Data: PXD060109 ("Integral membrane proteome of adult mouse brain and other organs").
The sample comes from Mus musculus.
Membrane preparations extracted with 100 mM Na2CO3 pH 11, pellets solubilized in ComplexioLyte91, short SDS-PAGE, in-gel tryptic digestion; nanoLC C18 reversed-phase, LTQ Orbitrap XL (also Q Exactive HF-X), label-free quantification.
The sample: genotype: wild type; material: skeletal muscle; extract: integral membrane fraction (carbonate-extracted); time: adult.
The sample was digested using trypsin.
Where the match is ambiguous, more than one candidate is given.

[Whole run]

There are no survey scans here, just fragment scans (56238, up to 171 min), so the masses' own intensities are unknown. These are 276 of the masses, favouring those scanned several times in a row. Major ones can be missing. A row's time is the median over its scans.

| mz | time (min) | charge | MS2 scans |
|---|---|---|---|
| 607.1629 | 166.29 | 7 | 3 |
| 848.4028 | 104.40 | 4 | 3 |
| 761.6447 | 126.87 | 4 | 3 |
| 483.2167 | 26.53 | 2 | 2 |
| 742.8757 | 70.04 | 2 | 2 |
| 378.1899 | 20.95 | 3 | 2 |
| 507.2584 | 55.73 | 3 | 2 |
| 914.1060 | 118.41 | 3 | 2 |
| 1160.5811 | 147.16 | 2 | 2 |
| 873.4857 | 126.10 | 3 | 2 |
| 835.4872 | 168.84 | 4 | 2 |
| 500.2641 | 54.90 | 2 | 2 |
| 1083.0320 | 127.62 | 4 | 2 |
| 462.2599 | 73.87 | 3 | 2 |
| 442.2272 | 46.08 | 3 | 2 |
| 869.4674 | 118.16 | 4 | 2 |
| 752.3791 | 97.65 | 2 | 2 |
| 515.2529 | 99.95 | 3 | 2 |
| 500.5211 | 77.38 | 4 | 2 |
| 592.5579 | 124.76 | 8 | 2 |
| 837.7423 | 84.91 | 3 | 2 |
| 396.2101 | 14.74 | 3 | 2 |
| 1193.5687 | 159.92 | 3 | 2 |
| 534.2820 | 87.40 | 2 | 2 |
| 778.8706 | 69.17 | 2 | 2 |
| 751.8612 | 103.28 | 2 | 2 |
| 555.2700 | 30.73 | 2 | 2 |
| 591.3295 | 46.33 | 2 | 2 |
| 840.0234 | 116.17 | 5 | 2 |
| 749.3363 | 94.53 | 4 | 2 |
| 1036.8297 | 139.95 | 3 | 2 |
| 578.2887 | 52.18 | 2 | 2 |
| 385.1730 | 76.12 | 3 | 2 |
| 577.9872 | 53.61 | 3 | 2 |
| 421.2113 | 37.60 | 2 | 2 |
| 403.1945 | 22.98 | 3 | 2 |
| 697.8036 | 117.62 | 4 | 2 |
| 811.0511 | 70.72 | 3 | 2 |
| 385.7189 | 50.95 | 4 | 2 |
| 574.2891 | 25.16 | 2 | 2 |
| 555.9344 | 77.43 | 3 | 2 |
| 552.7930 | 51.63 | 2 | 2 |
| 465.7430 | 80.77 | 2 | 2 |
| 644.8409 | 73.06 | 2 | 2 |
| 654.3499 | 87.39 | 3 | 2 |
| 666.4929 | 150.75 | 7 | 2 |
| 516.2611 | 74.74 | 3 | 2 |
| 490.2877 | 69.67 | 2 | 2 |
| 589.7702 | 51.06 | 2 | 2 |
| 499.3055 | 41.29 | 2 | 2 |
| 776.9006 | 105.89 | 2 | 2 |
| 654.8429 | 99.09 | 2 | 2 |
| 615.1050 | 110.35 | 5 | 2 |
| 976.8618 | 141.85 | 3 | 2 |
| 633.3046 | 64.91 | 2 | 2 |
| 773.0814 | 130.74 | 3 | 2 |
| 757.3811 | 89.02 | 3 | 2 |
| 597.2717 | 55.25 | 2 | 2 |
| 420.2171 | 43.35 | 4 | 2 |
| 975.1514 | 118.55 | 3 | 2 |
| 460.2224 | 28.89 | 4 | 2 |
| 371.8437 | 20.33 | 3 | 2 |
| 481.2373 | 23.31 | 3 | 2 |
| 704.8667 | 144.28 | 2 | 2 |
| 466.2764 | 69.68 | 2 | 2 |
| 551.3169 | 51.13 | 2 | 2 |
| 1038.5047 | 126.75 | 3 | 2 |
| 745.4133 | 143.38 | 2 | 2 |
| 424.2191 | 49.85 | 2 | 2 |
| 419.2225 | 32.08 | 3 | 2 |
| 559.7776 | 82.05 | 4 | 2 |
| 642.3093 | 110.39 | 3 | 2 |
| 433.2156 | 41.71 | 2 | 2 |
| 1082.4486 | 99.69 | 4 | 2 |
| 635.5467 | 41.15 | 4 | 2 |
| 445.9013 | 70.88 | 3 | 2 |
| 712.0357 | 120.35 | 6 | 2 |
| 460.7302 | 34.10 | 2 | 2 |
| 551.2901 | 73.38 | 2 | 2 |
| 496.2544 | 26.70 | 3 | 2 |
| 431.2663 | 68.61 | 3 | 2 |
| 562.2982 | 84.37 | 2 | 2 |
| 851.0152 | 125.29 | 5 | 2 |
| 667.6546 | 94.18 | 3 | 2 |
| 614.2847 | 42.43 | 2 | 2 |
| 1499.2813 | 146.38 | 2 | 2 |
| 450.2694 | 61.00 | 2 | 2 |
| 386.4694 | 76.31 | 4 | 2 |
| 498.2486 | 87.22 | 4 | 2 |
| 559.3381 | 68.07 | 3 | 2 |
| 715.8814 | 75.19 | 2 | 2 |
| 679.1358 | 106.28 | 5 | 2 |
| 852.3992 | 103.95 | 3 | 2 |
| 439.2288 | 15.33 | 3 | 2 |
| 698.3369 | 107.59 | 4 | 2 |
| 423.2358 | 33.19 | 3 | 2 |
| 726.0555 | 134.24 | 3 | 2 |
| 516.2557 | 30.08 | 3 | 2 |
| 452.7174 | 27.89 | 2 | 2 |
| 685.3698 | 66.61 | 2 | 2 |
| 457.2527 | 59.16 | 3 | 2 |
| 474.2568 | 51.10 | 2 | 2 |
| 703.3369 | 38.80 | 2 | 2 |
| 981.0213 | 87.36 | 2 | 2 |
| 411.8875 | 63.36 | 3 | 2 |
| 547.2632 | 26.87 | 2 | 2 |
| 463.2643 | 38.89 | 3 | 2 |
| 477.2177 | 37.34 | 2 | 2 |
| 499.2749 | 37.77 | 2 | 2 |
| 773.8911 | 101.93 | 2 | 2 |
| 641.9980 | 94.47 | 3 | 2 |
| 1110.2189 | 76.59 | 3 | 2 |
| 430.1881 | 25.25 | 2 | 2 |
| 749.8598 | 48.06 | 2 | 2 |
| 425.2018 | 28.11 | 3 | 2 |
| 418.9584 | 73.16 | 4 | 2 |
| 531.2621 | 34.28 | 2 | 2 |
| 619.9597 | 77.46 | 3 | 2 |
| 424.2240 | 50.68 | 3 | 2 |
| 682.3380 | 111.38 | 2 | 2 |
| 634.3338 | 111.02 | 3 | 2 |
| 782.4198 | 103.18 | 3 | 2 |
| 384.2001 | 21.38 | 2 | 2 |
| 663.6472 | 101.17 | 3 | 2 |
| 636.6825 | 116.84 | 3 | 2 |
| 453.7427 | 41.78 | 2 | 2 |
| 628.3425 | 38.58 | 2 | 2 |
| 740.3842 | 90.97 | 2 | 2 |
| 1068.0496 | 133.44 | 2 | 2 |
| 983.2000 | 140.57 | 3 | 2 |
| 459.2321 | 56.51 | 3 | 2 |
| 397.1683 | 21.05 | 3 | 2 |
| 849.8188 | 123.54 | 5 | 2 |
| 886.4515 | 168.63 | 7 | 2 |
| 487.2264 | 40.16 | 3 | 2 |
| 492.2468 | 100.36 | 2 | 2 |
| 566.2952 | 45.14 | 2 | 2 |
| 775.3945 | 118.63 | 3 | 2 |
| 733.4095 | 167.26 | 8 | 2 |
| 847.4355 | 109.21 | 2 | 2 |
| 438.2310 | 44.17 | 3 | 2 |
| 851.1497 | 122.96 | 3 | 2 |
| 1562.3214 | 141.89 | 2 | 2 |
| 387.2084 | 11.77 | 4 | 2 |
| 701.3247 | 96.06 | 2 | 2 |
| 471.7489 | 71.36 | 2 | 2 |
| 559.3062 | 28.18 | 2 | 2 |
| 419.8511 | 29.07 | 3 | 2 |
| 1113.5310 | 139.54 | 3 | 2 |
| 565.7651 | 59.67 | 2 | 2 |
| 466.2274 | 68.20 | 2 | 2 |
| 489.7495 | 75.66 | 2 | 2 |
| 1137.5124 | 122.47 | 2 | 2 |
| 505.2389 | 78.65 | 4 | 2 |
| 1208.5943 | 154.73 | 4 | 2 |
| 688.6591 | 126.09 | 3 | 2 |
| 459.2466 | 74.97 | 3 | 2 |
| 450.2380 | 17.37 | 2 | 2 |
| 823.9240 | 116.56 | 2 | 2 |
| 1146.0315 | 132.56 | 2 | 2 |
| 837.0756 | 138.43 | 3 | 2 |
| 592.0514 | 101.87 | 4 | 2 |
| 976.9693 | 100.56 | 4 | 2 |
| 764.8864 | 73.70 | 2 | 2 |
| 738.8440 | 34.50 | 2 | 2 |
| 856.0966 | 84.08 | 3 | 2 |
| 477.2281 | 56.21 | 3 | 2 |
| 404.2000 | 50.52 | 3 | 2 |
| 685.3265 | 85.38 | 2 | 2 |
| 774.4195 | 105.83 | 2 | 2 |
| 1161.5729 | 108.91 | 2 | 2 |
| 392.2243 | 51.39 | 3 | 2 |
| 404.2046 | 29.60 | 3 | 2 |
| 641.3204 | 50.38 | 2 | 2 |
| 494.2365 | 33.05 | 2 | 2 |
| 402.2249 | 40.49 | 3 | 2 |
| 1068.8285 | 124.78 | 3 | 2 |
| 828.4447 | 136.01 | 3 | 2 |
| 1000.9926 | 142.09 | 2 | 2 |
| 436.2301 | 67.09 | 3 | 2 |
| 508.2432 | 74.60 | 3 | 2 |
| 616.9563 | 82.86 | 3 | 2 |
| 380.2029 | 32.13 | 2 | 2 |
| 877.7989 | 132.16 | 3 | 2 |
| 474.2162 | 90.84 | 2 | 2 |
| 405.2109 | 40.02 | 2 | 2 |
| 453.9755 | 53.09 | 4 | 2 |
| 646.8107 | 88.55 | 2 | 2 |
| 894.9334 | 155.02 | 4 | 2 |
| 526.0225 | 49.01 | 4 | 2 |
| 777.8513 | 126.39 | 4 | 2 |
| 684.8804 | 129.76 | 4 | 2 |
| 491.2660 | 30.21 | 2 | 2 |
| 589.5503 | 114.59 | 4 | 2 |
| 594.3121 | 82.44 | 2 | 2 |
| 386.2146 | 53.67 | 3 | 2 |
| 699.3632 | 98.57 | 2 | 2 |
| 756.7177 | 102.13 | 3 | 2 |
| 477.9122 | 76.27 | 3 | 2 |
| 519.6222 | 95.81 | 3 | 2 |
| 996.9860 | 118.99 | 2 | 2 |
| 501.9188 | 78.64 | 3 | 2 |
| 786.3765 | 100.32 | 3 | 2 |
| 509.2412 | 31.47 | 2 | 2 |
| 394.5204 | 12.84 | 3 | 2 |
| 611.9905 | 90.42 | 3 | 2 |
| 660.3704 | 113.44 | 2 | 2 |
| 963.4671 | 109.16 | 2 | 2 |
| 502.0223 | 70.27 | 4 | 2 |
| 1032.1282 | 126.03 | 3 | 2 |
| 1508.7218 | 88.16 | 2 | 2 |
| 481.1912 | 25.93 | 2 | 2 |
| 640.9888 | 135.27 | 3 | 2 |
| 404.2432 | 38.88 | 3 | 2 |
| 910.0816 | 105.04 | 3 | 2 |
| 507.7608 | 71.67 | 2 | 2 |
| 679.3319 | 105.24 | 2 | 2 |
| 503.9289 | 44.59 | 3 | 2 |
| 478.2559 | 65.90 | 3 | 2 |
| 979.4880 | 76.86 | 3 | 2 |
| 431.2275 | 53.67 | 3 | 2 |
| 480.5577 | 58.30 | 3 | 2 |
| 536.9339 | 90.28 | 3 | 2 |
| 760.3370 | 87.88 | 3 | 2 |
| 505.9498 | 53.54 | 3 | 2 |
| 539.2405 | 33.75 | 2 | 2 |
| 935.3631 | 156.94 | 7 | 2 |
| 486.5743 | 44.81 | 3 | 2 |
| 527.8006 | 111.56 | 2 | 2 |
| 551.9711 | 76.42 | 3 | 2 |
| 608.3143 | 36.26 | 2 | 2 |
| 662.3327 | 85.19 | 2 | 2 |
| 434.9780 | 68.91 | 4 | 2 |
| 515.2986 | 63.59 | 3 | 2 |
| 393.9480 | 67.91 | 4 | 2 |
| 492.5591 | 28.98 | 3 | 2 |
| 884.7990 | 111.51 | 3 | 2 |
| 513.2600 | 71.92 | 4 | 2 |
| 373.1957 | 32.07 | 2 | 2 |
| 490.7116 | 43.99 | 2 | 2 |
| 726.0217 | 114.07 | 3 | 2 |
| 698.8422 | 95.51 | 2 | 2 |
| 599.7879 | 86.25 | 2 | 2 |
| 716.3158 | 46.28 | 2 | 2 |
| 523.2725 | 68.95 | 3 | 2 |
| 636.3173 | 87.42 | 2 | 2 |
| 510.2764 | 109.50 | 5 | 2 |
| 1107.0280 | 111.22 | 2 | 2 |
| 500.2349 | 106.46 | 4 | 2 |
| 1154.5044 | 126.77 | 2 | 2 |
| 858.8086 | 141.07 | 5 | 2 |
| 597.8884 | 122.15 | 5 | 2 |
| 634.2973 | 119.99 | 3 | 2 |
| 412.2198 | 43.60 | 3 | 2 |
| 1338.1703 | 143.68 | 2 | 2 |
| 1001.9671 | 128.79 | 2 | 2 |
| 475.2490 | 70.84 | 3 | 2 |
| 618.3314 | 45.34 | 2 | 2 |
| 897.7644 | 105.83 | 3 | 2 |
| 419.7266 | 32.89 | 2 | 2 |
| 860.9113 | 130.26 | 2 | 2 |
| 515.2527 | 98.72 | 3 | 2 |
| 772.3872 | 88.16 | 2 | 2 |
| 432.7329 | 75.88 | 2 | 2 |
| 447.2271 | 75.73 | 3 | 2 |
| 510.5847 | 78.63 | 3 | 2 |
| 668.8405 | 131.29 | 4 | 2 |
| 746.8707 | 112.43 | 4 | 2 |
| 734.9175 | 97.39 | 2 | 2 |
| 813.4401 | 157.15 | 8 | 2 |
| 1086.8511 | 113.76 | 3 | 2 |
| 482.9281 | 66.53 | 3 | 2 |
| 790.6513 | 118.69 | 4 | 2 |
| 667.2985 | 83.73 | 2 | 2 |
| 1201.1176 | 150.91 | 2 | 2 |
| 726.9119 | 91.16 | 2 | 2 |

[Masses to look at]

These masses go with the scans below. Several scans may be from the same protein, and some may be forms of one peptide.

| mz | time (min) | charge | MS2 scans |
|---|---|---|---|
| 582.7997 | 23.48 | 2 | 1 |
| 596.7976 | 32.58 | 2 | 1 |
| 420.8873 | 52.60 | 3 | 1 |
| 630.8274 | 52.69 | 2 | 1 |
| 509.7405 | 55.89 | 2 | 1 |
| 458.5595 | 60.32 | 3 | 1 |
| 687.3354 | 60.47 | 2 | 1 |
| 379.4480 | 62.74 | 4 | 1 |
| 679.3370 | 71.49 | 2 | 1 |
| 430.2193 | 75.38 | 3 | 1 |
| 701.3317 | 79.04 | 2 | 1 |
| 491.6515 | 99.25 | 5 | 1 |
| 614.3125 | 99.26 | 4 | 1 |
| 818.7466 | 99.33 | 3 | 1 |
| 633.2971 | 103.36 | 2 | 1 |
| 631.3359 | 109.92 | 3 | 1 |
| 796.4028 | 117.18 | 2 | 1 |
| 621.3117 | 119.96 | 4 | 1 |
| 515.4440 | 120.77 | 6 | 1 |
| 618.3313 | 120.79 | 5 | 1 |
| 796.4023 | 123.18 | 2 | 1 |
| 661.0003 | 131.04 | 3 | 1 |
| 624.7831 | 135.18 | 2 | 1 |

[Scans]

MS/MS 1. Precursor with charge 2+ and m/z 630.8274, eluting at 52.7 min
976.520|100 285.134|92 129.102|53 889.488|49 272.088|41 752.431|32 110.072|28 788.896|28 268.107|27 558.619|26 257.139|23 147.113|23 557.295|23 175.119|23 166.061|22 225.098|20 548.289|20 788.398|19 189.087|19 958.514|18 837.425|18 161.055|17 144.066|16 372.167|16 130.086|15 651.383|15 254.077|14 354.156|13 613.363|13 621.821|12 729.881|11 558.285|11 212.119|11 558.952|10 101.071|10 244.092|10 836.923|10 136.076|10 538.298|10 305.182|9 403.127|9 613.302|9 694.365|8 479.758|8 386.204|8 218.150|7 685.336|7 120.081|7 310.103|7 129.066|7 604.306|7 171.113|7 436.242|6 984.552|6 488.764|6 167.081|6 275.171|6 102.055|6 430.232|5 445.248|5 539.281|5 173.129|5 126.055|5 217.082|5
Matches: {"FHSHTLSLYR": "very high, 99%"}
Identified fragments:
110.07	Imm-H
120.08	Imm-F
136.08	Imm-Y
175.12	y1
225.10	internal HS
257.14	a2
285.13	b2
354.16	b3-H2O
372.17	b3
436.24	y7-H2O++
445.25	y7++
479.76	y8-H2O++
488.76	y8++
538.30	y4
548.29	y9-H2O++
557.30	y9++
621.82	parent-H2O++
651.38	y5
752.43	y6
889.49	y7
958.51	y8-H2O
976.52	y8

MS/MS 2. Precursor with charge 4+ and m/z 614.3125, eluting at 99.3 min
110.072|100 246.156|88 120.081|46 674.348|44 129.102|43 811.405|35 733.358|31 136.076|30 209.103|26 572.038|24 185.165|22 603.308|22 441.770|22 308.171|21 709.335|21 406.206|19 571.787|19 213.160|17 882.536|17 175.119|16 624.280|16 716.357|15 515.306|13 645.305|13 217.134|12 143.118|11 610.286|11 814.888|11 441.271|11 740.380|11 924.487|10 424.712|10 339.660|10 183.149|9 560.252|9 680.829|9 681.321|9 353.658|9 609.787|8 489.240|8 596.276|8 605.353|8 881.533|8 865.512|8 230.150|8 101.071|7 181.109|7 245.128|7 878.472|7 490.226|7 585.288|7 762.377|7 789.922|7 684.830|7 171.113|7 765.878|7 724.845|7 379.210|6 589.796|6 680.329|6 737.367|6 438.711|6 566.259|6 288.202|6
Matches: {"VAHALC(cam)SHVDQAQLLHALEDAR": "very high, 99%"}
Identified fragments:
101.07	Imm-Q
110.07	Imm-H
143.12	a2
171.11	b2
175.12	y1
181.11	internal AH-CO
209.10	internal AH
246.16	y2
308.17	b3
379.21	b4
406.21	y7++
438.71	b8++
490.23	y4
571.79	y20++++
572.04	y20++++ 13C
603.31	y5
609.79	b11++
610.29	b11++ 13C
645.31	b12++
674.35	y6
709.34	b13++
716.36	y19+++
740.38	y13++
765.88	b14++
789.92	y14++
811.41	y7
924.49	y8

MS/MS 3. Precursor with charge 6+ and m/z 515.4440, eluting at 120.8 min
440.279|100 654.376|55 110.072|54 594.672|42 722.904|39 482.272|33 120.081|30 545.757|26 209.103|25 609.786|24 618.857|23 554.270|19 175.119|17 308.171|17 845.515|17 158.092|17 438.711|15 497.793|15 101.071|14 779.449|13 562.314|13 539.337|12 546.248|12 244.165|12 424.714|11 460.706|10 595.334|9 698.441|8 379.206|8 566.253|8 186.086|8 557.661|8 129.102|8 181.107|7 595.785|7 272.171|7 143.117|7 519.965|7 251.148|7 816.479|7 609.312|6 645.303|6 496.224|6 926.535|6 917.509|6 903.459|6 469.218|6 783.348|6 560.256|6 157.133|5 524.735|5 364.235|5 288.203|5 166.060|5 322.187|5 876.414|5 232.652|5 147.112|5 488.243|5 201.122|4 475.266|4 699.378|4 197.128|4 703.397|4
Relative to scan 2, the neutral mass is about 633.40 Da heavier. The peaks in common include scan 2's b3, b4, b8++, b11++, b12++ and y1. Moved by the same mass, divided by the ion's charge: that scan's y7++ to 722.90 (y13++ here).
Matches: {"VAHALC(cam)SHVDQAQLLHALEDARLPGPLR": "very high, 99%"}
Identified fragments:
101.07	Imm-Q
110.07	Imm-H
143.12	a2
158.09	y1-NH3
175.12	y1
181.11	internal AH-CO
209.10	internal AH
251.15	internal LH
288.20	y2
308.17	b3
322.19	internal HAL
364.24	internal LLH
379.21	b4
438.71	b8++
440.28	y8++
482.27	y13+++
488.24	b9++
497.79	y9++
519.97	y14+++
545.76	b10++
557.66	y15+++
562.31	y10++
609.79	b11++
618.86	y11++
645.30	b12++
654.38	y12++
722.90	y13++
779.45	y14++
876.41	b8
926.54	y17-H2O++

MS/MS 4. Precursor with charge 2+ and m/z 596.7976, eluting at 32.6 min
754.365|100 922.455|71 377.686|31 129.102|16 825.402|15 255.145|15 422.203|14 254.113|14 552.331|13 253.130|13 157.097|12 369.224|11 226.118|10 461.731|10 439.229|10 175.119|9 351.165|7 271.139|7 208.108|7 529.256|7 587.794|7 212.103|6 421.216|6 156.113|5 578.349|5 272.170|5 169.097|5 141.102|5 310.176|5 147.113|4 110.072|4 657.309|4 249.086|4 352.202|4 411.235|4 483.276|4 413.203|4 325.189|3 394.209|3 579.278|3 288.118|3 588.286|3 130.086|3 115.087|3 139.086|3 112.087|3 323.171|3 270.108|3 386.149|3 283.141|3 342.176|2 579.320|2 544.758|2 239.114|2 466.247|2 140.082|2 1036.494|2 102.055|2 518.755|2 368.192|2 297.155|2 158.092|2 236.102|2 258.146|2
Matches: {"(fo)-KNPAPQC(cam)PPR": "high, 90%"}
Identified fragments:
112.09	Imm-R-NH3
129.10	a1
141.10	internal PA-CO
157.10	b1
158.09	y1-NH3
169.10	internal PA
175.12	y1
212.10	internal NP
226.12	internal PQ
253.13	b2-H2O
254.11	b2-NH3
255.15	y2-NH3
271.14	b2
272.17	y2
283.14	internal NPA
297.16	internal APQ
351.17	b3-NH3
368.19	b3
369.22	y3
377.69	y6++
386.15	internal PQC(cam)
394.21	internal PAPQ
411.24	a4
413.20	y7++
421.22	b4-H2O
422.20	b4-NH3
439.23	b4
461.73	y8++
518.76	y9++
529.26	y4
587.79	parent-H2O++
588.29	parent-NH3++
657.31	y5
754.37	y6
825.40	y7
922.46	y8
1036.49	y9

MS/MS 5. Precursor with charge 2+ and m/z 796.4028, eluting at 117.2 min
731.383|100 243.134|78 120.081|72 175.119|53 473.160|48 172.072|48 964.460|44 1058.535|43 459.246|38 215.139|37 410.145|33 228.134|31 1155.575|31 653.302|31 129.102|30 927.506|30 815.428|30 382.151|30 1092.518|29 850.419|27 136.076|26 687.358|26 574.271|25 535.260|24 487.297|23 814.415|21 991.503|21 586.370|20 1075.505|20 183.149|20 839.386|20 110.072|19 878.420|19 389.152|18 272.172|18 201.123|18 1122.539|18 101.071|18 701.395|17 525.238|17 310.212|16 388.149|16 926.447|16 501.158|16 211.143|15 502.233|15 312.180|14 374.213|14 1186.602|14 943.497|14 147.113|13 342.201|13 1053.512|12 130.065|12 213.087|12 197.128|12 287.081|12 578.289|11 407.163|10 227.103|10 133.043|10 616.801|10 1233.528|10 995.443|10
Matches: {"LEVQMLM(ox)PVSWSR": "very high, 99%"}
Identified fragments:
101.07	Imm-Q
175.12	y1
215.14	a2
243.13	b2
342.20	b3
535.26	y4
616.80	y10-H2O++
731.38	y6
814.42	y7-CH4SO
878.42	y7
927.51	y8-CH4SO
991.50	y8
1122.54	y9
1186.60	y10-CH4SO

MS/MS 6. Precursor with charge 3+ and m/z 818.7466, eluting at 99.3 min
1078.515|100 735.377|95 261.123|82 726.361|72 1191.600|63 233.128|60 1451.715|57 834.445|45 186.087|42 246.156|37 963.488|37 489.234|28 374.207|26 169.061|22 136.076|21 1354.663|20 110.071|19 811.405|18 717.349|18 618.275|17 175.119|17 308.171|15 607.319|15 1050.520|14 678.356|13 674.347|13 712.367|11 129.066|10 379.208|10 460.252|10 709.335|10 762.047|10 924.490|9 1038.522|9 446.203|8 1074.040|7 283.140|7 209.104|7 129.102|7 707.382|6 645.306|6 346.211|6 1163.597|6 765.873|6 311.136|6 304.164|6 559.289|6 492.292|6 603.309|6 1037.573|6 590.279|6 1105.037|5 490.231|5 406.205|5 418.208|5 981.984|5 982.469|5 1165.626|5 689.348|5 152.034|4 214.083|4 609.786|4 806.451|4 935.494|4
Same neutral mass as scan 2, at another charge and at about the same time. Recurring here: that scan's y1, y2, y4, y5, y6, y7, y7++ and y8.
Matches: {"VAHALC(cam)SHVDQAQLLHALEDAR": "very high, 99%"}
Identified fragments:
110.07	Imm-H
175.12	y1
246.16	y2
308.17	b3
379.21	b4
406.21	y7++
490.23	y4
492.29	b5
603.31	y5
609.79	b11++
645.31	b12++
674.35	y6
709.34	b13++
762.05	y20+++
765.87	b14++
811.41	y7
924.49	y8
981.98	y17++
1037.57	y9
1038.52	y18++
1074.04	y19++
1105.04	b20++
1165.63	y10

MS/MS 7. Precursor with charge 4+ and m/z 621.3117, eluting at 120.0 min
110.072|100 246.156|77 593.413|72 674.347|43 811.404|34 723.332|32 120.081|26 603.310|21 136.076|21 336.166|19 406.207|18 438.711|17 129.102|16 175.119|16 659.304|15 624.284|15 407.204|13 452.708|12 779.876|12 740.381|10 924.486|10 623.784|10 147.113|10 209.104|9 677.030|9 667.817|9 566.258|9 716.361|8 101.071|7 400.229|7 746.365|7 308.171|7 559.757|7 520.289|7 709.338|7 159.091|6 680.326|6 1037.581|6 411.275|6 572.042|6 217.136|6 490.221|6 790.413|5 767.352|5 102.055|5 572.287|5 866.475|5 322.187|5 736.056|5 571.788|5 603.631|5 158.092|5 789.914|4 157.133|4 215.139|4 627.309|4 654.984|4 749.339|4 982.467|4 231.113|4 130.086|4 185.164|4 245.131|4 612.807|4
Compared with scan 2, this peptide measures about 28.00 Da heavier. The peaks in common include scan 2's y6, y7, y7++, y8, y13++, y14++, y19+++ and y20++++. Moved by the same mass, divided by the ion's charge: scan 2's b3 to 336.17, b4 to 407.20, b8++ to 452.71, b11++ to 623.78, b12++ to 659.30.
Matches: {"(fo)-VAHALC(cam)SHVDQAQLLHALEDAR": "moderate, 80%", "something else": "very low, 20%"}
Identified fragments:
101.07	Imm-Q
102.06	Imm-E
110.07	Imm-H
158.09	y1-NH3
175.12	y1
209.10	internal AH
246.16	y2
308.17	a3
322.19	internal HAL
336.17	b3
406.21	y7++
407.20	b4
452.71	b8++
490.22	y4
520.29	b5
559.76	b10++
571.79	y20++++
572.04	y20++++ 13C
603.31	y5
603.63	b16+++
623.78	b11++
624.28	b11++ 13C
627.31	b17+++
654.98	y17+++
659.30	b12++
674.35	y6
680.33	b6
716.36	y19+++
723.33	b13++
740.38	y13++
746.37	b20+++
749.34	b7-H2O
767.35	b7
779.88	b14++
789.91	y14++
790.41	y14++ 13C
811.40	y7
924.49	y8
1037.58	y9

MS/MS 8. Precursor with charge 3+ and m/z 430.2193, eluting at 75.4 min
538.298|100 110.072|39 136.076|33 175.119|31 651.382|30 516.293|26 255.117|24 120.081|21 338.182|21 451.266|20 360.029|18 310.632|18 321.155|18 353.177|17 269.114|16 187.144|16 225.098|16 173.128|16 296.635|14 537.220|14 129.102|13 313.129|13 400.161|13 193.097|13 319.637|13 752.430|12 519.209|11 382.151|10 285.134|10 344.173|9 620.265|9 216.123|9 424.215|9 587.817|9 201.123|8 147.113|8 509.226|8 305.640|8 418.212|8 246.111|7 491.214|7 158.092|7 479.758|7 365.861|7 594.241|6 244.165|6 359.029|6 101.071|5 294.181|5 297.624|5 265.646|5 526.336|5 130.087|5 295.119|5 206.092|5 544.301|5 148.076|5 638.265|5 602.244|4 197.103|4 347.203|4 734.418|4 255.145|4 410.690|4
Against scan 1, the neutral mass is about 28.00 Da heavier. The peaks in common include that scan's y1, y4, y5 and y6. Shifted by that mass: scan 1's b2 to 313.13, b3 to 400.16.
Matches: {"(fo)-FHSHTLSLYR": "high, 90%"}
Identified fragments:
110.07	Imm-H
120.08	Imm-F
136.08	Imm-Y
148.08	a1
158.09	y1-NH3
173.13	internal LS-CO
175.12	y1
197.10	internal HS-CO
201.12	internal LS
225.10	internal HS
269.11	b4++
285.13	a2
295.12	b2-H2O
310.63	b5-H2O++
313.13	b2
319.64	b5++
321.16	y2-NH3
338.18	y2
382.15	b3-H2O
400.16	b3
410.69	b7-H2O++
424.22	parent-H2O+++
451.27	y3
479.76	y8-H2O++
509.23	a4
519.21	b4-H2O
537.22	b4
538.30	y4
638.27	b5
651.38	y5
734.42	y6-H2O
752.43	y6

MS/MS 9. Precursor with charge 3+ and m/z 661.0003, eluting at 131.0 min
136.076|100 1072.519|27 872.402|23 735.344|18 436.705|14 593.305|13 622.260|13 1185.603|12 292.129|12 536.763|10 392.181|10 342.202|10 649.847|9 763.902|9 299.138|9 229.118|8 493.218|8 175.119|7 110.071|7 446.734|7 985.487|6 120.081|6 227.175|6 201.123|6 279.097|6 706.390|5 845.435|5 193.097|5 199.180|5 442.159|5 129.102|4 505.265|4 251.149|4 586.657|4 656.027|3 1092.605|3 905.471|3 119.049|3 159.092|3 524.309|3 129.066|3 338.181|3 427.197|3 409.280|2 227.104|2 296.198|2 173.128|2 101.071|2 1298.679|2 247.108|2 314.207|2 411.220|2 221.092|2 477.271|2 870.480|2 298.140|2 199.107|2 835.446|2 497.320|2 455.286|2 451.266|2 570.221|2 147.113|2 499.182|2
Matches: {"AGYYDLLISIHLESAC(cam)R": "very high, 99%"}
Identified fragments:
101.07	a2
110.07	Imm-H
129.07	b2
136.08	Imm-Y
173.13	internal IS-CO
175.12	y1
193.10	internal GY-CO
199.18	internal LL-CO
201.12	internal IS
221.09	internal GY
227.18	internal LL
229.12	internal DL
251.15	internal IH
279.10	internal YD
292.13	b3
296.20	internal LIS-H2O
314.21	internal LIS
338.18	internal SIH
342.20	internal DLL
392.18	internal YDL
436.71	y7++
442.16	internal YYD
451.27	internal ISIH
455.29	internal DLLI
493.22	y4
499.18	internal GYYD
505.27	internal YDLL
536.76	y9++
570.22	b5
593.31	y10++
622.26	y5
649.85	y11++
706.39	y12++
735.34	y6
763.90	y13++
845.44	y14++
872.40	y7
985.49	y8
1072.52	y9
1185.60	y10
1298.68	y11

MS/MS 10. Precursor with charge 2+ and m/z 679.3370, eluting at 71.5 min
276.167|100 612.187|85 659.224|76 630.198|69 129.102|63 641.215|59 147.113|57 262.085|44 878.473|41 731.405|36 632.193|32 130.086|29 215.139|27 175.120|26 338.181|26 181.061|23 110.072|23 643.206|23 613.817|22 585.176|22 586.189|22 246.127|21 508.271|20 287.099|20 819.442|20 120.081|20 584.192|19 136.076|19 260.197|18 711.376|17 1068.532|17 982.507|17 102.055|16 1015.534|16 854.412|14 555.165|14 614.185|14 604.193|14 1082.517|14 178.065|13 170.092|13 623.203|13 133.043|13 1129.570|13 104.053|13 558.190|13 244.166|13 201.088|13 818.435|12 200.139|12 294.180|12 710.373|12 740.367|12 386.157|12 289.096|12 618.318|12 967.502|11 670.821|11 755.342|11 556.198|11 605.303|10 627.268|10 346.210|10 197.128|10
Matches: {"MPNHFLQVDTR": "very high, 99%"}
Identified fragments:
104.05	Imm-M
110.07	Imm-H
120.08	Imm-F
175.12	y1
276.17	y2
508.27	y8++
605.30	y10-NH3++
613.82	y10++
618.32	y5
627.27	b5
670.82	parent-NH3++
731.41	y6
740.37	b6
878.47	y7
1015.53	y8
1082.52	b9
1129.57	y9

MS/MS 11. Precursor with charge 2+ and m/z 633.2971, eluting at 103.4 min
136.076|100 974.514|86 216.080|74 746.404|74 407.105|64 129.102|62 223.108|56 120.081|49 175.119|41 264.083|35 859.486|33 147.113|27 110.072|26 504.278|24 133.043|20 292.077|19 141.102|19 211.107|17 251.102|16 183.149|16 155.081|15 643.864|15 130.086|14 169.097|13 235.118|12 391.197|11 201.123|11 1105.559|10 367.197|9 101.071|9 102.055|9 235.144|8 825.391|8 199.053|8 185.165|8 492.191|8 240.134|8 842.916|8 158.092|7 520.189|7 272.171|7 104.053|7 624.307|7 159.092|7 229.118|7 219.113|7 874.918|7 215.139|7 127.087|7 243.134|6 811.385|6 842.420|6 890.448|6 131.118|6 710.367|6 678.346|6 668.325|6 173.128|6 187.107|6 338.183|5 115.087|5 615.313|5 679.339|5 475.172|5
Matches: {"C(cam)MDILELSER": "very high, 99%"}
Identified fragments:
102.06	Imm-E
104.05	Imm-M
133.04	a1
158.09	y1-NH3
175.12	y1
264.08	a2
292.08	b2
391.20	y3
407.11	b3
492.19	a4
504.28	y4
520.19	b4
615.31	y5-H2O
746.40	y6
859.49	y7
974.51	y8
1105.56	y9

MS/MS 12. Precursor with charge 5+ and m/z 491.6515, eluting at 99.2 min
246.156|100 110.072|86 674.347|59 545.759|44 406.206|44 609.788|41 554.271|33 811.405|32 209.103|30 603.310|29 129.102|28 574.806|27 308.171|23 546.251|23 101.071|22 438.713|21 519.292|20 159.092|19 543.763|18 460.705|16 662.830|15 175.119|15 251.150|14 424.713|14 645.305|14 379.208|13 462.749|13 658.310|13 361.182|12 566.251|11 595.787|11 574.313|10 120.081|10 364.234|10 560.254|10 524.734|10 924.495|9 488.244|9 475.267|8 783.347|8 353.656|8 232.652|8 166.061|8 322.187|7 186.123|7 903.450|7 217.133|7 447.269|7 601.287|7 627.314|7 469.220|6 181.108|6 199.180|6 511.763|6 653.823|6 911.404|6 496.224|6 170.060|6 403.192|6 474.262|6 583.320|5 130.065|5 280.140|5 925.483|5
The same neutral mass as scan 2, at another charge and at about the same time. The peaks in common include scan 2's b12++, y1, y2, y5, y6, y7, y7++ and y8.
Matches: {"VAHALC(cam)SHVDQAQLLHALEDAR": "very high, 99%"}
Identified fragments:
101.07	Imm-Q
110.07	Imm-H
175.12	y1
181.11	internal AH-CO
209.10	internal AH
246.16	y2
251.15	internal LH
280.14	internal AHA
308.17	b3
322.19	internal HAL
361.18	y3
364.23	internal LLH
379.21	b4
406.21	y7++
438.71	b8++
462.75	y8++
488.24	b9++
519.29	y9++
545.76	b10++
574.31	y10-H2O++
574.81	y10-NH3++
583.32	y10++
603.31	y5
609.79	b11++
645.31	b12++
674.35	y6
811.41	y7
924.50	y8

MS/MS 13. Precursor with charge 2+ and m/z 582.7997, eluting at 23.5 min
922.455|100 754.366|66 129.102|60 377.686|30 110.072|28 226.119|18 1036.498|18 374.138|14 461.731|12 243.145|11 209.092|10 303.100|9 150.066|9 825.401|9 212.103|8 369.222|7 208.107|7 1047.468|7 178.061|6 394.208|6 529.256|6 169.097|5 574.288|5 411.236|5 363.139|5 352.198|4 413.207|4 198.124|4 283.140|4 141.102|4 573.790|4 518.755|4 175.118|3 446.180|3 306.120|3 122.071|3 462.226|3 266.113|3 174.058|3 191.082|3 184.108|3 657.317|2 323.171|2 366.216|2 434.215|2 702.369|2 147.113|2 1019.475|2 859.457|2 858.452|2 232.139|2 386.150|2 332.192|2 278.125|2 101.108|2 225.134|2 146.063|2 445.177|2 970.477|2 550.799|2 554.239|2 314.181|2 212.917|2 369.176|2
Against scan 4, the neutral mass is about 28.00 Da lighter. The peaks in common include that scan's y6, y6++, y7, y7++, y8, y8++, y9 and y9++. Moved by the same mass: that scan's b2 to 243.15, b4 to 411.24.
Matches: {"KNPAPQC(cam)PPR": "very high, 99%"}
Identified fragments:
101.11	a1
141.10	internal PA-CO
169.10	internal PA
175.12	y1
184.11	internal NP-CO
212.10	internal NP
225.13	b2-H2O
226.12	b2-NH3
243.15	b2
283.14	internal NPA
323.17	b3-NH3
352.20	y3-NH3
369.18	y6-NH3++
369.22	y3
377.69	y6++
386.15	internal PQC(cam)
394.21	b4-NH3
411.24	b4
413.21	y7++
461.73	y8++
518.76	y9++
529.26	y4
554.24	internal PAPQC(cam)
573.79	parent-H2O++
574.29	parent-NH3++
657.32	y5
754.37	y6
825.40	y7
922.46	y8
1019.48	y9-NH3
1036.50	y9

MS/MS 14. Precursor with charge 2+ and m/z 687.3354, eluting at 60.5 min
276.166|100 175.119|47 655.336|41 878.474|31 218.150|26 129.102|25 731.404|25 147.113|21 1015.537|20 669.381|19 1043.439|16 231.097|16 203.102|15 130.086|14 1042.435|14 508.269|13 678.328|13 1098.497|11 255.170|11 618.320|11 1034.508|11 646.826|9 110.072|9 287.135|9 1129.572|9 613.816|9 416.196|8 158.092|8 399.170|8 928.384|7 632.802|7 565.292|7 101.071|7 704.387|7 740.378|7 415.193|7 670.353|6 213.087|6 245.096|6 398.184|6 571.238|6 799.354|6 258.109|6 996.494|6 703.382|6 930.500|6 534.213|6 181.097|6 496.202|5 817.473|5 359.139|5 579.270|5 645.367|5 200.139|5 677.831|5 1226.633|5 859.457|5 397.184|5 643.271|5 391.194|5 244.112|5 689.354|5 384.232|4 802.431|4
Compared with scan 10, the neutral mass is about 16.00 Da heavier. Recurring here: that scan's y2, y5, y6, y7, y8, y8++, y9 and y10++. Shifted by that mass: scan 10's b5 to 643.27, b9 to 1098.50.
Matches: {"M(ox)PNHFLQVDTR": "very high, 99%"}
Identified fragments:
101.07	Imm-Q
110.07	Imm-H
158.09	y1-NH3
175.12	y1
181.10	b2-CH4SO
245.10	b2
276.17	y2
359.14	b3
391.19	y3
496.20	b4
508.27	y8++
565.29	y9++
579.27	b5-CH4SO
613.82	y10++
618.32	y5
643.27	b5
655.34	parent-CH4SO++
678.33	parent-H2O++
731.40	y6
878.47	y7
1015.54	y8
1034.51	b9-CH4SO
1098.50	b9
1129.57	y9
1226.63	y10

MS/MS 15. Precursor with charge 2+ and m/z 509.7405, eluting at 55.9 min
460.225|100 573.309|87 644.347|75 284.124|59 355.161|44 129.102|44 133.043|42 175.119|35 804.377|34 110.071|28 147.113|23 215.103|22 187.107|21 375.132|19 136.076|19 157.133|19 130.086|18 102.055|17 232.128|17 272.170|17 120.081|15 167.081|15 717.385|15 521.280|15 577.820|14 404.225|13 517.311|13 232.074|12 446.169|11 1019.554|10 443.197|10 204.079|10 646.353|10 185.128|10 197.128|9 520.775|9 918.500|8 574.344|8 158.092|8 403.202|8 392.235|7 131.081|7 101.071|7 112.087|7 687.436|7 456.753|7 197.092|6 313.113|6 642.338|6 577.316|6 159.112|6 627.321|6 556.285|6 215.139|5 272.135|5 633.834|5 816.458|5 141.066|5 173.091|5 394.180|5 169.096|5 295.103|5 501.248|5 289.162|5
Matches: {"(fo)-SVC(cam)ALGNNR": "high, 85%", "S(fo)VC(cam)ALGNNR": "very low, 5%"}
Positional isomers that this scan does not fully resolve.
Identified fragments under the best match:
112.09	Imm-R-NH3
133.04	Imm-C(cam)
157.13	internal AL-CO
158.09	y1-NH3
175.12	y1
185.13	internal AL
187.11	a2
197.09	b2-H2O
204.08	internal C(cam)A-CO
215.10	b2
232.07	internal C(cam)A
272.14	y2-NH3
289.16	y2
375.13	b3
394.18	y7-NH3++
403.20	y3
443.20	y4-NH3
446.17	b4
460.23	y4
556.29	y5-NH3
573.31	y5
627.32	y6-NH3
644.35	y6
804.38	y7

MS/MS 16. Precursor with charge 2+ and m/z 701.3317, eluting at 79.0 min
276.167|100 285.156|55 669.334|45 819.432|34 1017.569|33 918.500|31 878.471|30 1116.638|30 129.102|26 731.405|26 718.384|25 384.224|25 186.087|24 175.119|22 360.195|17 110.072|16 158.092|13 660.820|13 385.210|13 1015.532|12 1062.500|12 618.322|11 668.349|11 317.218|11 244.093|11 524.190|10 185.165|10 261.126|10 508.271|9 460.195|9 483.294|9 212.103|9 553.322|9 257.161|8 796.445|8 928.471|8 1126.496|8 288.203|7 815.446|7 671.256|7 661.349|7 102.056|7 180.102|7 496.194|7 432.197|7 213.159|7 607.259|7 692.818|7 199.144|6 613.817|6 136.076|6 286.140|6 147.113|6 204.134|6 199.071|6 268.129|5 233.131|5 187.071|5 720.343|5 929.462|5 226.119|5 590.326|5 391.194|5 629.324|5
Compared with scan 14, the neutral mass is about 27.99 Da heavier. Recurring here: that scan's y2, y3, y5, y6, y7, y8, y8++ and y10++. Shifted by that mass: scan 14's b4 to 524.19, b5 to 671.26, b9 to 1126.50.
Matches: {"(fo)-M(ox)PNHFLQVDTR": "high, 90%"}
Identified fragments:
110.07	Imm-H
158.09	y1-NH3
175.12	y1
276.17	y2
391.19	y3
460.20	b4-CH4SO
496.19	a4
508.27	y8++
524.19	b4
607.26	b5-CH4SO
613.82	y10++
618.32	y5
669.33	parent-CH4SO++
671.26	b5
692.82	parent-NH3++
720.34	b6-CH4SO
731.41	y6
878.47	y7
1015.53	y8
1062.50	b9-CH4SO
1126.50	b9

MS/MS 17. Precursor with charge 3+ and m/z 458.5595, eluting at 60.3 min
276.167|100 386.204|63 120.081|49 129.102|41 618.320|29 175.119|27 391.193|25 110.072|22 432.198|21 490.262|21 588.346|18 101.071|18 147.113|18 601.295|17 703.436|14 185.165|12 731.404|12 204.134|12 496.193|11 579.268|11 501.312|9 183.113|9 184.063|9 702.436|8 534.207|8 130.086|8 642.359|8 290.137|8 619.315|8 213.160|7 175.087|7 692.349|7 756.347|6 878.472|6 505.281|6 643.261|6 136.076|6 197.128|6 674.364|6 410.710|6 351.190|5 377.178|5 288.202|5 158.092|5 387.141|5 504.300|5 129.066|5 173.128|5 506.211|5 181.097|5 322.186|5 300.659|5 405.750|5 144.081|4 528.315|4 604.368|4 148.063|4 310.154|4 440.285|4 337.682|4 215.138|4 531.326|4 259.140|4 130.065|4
The same neutral mass as scan 14, in a different charge state and at about the same time. Shared peaks include scan 14's b4, b5, y1, y2, y3, y5, y6 and y7.
Matches: {"M(ox)PNHFLQVDTR": "very high, 99%"}
Identified fragments:
101.07	Imm-Q
110.07	Imm-H
120.08	Imm-F
158.09	y1-NH3
175.12	y1
181.10	b2-CH4SO
259.14	y2-NH3
276.17	y2
300.66	y5-H2O++
391.19	y3
432.20	b4-CH4SO
490.26	y4
496.19	b4
579.27	b5-CH4SO
601.30	y5-NH3
618.32	y5
643.26	b5
692.35	b6-CH4SO
731.40	y6
756.35	b6
878.47	y7

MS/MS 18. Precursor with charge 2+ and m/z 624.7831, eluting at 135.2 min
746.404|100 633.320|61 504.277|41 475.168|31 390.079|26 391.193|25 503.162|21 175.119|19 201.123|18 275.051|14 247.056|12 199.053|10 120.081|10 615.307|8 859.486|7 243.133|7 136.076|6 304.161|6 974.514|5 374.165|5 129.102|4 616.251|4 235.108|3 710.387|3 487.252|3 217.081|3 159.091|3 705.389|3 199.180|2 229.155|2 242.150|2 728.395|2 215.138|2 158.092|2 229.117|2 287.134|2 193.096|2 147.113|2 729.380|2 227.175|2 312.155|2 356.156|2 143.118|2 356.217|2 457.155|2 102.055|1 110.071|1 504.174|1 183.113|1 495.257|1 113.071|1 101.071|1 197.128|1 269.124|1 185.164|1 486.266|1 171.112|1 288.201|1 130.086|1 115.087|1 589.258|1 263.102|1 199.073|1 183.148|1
Against scan 11, the neutral mass is about 17.03 Da lighter. The peaks in common include that scan's y1, y3, y4, y6, y7 and y8. Moved by the same mass: scan 11's b2 to 275.05, b3 to 390.08, b4 to 503.16.
Matches: {"C(pyrocam)MDILELSER": "moderate, 75%", "something else": "very low, 25%"}
Identified fragments:
102.06	Imm-E
158.09	y1-NH3
175.12	y1
183.11	internal LS-H2O
199.07	internal SE-H2O
199.18	internal IL-CO
201.12	internal LS
215.14	internal LE-CO
217.08	internal SE
227.18	internal IL
229.12	internal DI
243.13	internal LE
247.06	a2
275.05	b2
287.13	y2-NH3
304.16	y2
356.22	internal ILE
374.17	y3-NH3
390.08	b3
391.19	y3
475.17	a4
486.27	y4-H2O
487.25	y4-NH3
503.16	b4
504.28	y4
615.31	y5-H2O
616.25	b5
633.32	y5
728.40	y6-H2O
729.38	y6-NH3
746.40	y6
859.49	y7
974.51	y8

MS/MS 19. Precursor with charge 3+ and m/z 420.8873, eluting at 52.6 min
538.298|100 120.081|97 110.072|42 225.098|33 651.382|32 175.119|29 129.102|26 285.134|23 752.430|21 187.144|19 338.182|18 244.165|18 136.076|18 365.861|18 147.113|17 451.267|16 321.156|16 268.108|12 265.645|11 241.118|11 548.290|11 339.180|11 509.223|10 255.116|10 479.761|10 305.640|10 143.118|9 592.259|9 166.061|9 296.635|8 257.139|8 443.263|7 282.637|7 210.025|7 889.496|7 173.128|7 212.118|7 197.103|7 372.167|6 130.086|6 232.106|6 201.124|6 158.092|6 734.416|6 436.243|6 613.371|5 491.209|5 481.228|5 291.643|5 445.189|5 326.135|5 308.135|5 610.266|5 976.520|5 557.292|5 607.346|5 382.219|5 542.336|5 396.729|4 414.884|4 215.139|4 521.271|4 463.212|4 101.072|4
Same neutral mass as scan 1, in a different charge state and at about the same time. Recurring here: that scan's b3, y1, y4, y5, y6, y7, y8 and y9++.
Matches: {"FHSHTLSLYR": "very high, 99%"}
Identified fragments:
110.07	Imm-H
120.08	Imm-F
136.08	Imm-Y
158.09	y1-NH3
173.13	internal LS-CO
175.12	y1
187.14	internal TL-CO
197.10	internal HS-CO
201.12	internal LS
215.14	internal TL
225.10	internal HS
255.12	b4++
257.14	a2
285.13	b2
296.64	b5-H2O++
305.64	b5++
321.16	y2-NH3
338.18	y2
372.17	b3
414.88	parent-H2O+++
436.24	y7-H2O++
451.27	y3
479.76	y8-H2O++
481.23	a4
509.22	b4
521.27	y4-NH3
538.30	y4
548.29	y9-H2O++
557.29	y9++
592.26	b5-H2O
651.38	y5
734.42	y6-H2O
752.43	y6
889.50	y7
976.52	y8

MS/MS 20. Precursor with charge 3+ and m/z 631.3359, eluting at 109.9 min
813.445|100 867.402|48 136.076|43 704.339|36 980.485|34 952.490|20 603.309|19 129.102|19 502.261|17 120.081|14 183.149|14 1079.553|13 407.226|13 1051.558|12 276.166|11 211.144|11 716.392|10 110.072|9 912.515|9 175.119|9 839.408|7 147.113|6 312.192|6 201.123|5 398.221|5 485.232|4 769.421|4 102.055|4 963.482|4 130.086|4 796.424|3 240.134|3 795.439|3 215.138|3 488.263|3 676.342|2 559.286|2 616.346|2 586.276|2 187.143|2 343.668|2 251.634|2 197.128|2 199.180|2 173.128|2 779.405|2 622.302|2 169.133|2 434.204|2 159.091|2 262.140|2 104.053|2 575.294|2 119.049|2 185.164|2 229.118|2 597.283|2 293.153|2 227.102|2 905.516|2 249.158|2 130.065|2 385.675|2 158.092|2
Matches: {"RSMLSEYIVPLTPETR": "very high, 99%"}
Identified fragments:
102.06	Imm-E
104.05	Imm-M
136.08	Imm-Y
158.09	y1-NH3
169.13	internal VP-CO
173.13	internal LS-CO
175.12	y1
183.15	internal PL-CO
187.14	internal LT-CO
197.13	internal VP
201.12	internal LS
211.14	internal PL
215.14	internal LT
227.10	internal PE
251.63	y4++
276.17	y2
293.15	y5-H2O++
312.19	internal PLT
343.67	b6-H2O++
398.22	y7-H2O++
407.23	y7++
434.20	b7++
485.23	y4-NH3
488.26	b4
502.26	y4
575.29	b5
586.28	y5-NH3
603.31	y5
676.34	a6
704.34	b6
716.39	y6
795.44	y7-H2O
796.42	y7-NH3
813.45	y7
839.41	a7
867.40	b7
912.52	y8
952.49	a8
980.49	b8
1051.56	a9
1079.55	b9

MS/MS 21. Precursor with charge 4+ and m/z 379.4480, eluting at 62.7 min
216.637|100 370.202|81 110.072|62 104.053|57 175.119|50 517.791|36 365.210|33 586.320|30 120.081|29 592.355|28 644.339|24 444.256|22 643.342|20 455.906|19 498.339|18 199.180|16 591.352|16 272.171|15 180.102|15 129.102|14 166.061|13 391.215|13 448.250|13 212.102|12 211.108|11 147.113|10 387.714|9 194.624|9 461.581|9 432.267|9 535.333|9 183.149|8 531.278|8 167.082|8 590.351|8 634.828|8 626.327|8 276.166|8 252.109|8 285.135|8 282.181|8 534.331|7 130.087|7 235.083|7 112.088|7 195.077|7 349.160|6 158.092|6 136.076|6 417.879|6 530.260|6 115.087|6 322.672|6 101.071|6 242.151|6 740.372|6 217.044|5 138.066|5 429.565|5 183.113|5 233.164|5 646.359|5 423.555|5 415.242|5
Matches: {"MPNHFLQVDTRR via the M+1 peak": "very high, 99%"}
Identified fragments:
101.07	Imm-Q
104.05	Imm-M
110.07	Imm-H
112.09	Imm-R-NH3
120.08	Imm-F
158.09	y1-NH3
175.12	y1
212.10	internal PN
216.64	y3++
242.15	internal LQ
252.11	internal NH
285.14	internal HF
349.16	internal PNH
387.71	y6++
391.22	y9+++
415.24	y3-NH3
432.27	y3
444.26	y7++
461.58	y11+++
517.79	y8++
586.32	y9++
634.83	y10-NH3++
643.34	y10++
646.36	y5

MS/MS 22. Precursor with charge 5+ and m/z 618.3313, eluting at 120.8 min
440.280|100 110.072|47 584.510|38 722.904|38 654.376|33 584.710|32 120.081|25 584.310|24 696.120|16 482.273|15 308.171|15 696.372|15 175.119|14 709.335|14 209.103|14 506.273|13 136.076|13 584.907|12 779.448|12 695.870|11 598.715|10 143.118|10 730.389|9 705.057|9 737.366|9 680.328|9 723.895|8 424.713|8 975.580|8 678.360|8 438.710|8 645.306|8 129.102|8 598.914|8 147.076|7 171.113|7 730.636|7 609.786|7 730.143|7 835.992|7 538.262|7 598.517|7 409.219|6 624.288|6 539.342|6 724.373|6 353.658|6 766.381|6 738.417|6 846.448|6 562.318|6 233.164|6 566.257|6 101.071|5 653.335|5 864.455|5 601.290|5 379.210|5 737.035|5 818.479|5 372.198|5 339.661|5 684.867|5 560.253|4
Same neutral mass as scan 3, at another charge and at about the same time. Recurring here: that scan's b12++, y1, y8++, y10++, y12++, y13++, y13+++ and y14++.
Matches: {"VAHALC(cam)SHVDQAQLLHALEDARLPGPLR": "very high, 99%"}
Identified fragments:
101.07	Imm-Q
110.07	Imm-H
143.12	a2
171.11	b2
175.12	y1
209.10	internal AH
308.17	b3
379.21	b4
438.71	b8++
440.28	y8++
482.27	y13+++
562.32	y10++
584.31	y26^5
584.51	y26^5 13C
584.71	y26^5 13C2
584.91	y26^5 13C3
598.52	y27^5
598.72	y27^5 13C
598.91	y27^5 13C2
609.79	b11++
645.31	b12++
654.38	y12++
705.06	y19+++
709.34	b13++
722.90	y13++
737.04	b20+++
737.37	b20+++ 13C
779.45	y14++
835.99	y15++

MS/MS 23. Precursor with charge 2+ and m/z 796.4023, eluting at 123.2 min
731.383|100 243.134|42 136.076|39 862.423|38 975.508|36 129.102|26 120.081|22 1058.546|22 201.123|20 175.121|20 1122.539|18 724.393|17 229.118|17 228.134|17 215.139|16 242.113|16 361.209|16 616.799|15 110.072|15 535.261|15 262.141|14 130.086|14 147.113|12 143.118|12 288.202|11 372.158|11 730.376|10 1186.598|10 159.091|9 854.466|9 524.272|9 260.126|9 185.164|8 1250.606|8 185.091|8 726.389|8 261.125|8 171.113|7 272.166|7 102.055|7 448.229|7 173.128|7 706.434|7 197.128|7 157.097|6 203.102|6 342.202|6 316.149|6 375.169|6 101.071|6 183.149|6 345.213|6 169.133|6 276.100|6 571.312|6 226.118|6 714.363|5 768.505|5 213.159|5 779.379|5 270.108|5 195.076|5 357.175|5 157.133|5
The same precursor as scan 5, but 6 min later. A modification may sit on another residue here, which would move the fragments between the two sites. The peaks in common include scan 5's b2, b3, y1, y4, y6 and y9.
Matches: {"LEVQM(ox)LMPVSWSR": "very high, 99%"}
Identified fragments:
101.07	Imm-Q
102.06	Imm-E
159.09	Imm-W
169.13	internal PV-CO
175.12	y1
197.13	internal PV
201.12	internal EV-CO
215.14	a2
228.13	internal VQ
229.12	internal EV
243.13	b2
261.13	internal M(ox)L
276.10	internal QM(ox)
342.20	b3
357.18	internal EVQ
375.17	internal VQM(ox)
448.23	y3
535.26	y4
616.80	y10-H2O++
714.36	y6-NH3
730.38	b6
731.38	y6
862.42	y7
975.51	y8
1058.55	y9-CH4SO
1122.54	y9
1186.60	y10-CH4SO
1250.61	y10

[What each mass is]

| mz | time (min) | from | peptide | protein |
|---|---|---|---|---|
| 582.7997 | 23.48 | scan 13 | KNPAPQC(cam)PPR | Ryr1 |
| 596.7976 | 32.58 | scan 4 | (fo)-KNPAPQC(cam)PPR | Ryr1 |
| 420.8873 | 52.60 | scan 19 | FHSHTLSLYR | Ryr1 |
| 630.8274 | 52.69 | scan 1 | FHSHTLSLYR | Ryr1 |
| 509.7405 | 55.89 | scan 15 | (fo)-SVC(cam)ALGNNR (site uncertain) | Ryr1 |
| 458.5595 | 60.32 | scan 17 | M(ox)PNHFLQVDTR | Ryr1 |
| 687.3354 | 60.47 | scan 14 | M(ox)PNHFLQVDTR | Ryr1 |
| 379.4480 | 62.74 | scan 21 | MPNHFLQVDTRR via the M+1 peak | Ryr1 |
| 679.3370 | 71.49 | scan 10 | MPNHFLQVDTR | Ryr1 |
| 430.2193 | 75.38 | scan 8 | (fo)-FHSHTLSLYR | Ryr1 |
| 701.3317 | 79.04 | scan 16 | (fo)-M(ox)PNHFLQVDTR | Ryr1 |
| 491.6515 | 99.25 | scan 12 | VAHALC(cam)SHVDQAQLLHALEDAR | Ryr1 |
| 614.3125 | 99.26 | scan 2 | VAHALC(cam)SHVDQAQLLHALEDAR | Ryr1 |
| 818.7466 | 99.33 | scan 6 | VAHALC(cam)SHVDQAQLLHALEDAR | Ryr1 |
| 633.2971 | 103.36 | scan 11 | C(cam)MDILELSER | Ryr1 |
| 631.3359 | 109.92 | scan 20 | RSMLSEYIVPLTPETR | Ryr1 |
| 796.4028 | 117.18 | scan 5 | LEVQMLM(ox)PVSWSR | Ryr1 |
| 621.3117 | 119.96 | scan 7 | (fo)-VAHALC(cam)SHVDQAQLLHALEDAR (uncertain) | Ryr1, if the peptide is right |
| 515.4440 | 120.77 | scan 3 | VAHALC(cam)SHVDQAQLLHALEDARLPGPLR | Ryr1 |
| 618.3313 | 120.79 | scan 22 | VAHALC(cam)SHVDQAQLLHALEDARLPGPLR | Ryr1 |
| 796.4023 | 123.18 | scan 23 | LEVQM(ox)LMPVSWSR | Ryr1 |
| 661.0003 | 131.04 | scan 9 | AGYYDLLISIHLESAC(cam)R | Ryr1 |
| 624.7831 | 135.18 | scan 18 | C(pyrocam)MDILELSER (uncertain) | Ryr1, if the peptide is right |

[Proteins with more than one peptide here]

- Scans 1, 2, 3, 4, 5, 6, 8, 9, 10, 11, 12, 13, 14, 15, 16, 17, 19, 20, 21, 22 and 23: 11 peptides of Ryanodine receptor 1 (Ryr1, E9PZQ0). These scans cover residues 1586-1620, 1648-1657, 1663-1726 and 1729-1744 of its 5035 residues. Scans 7 and 18 may belong here too.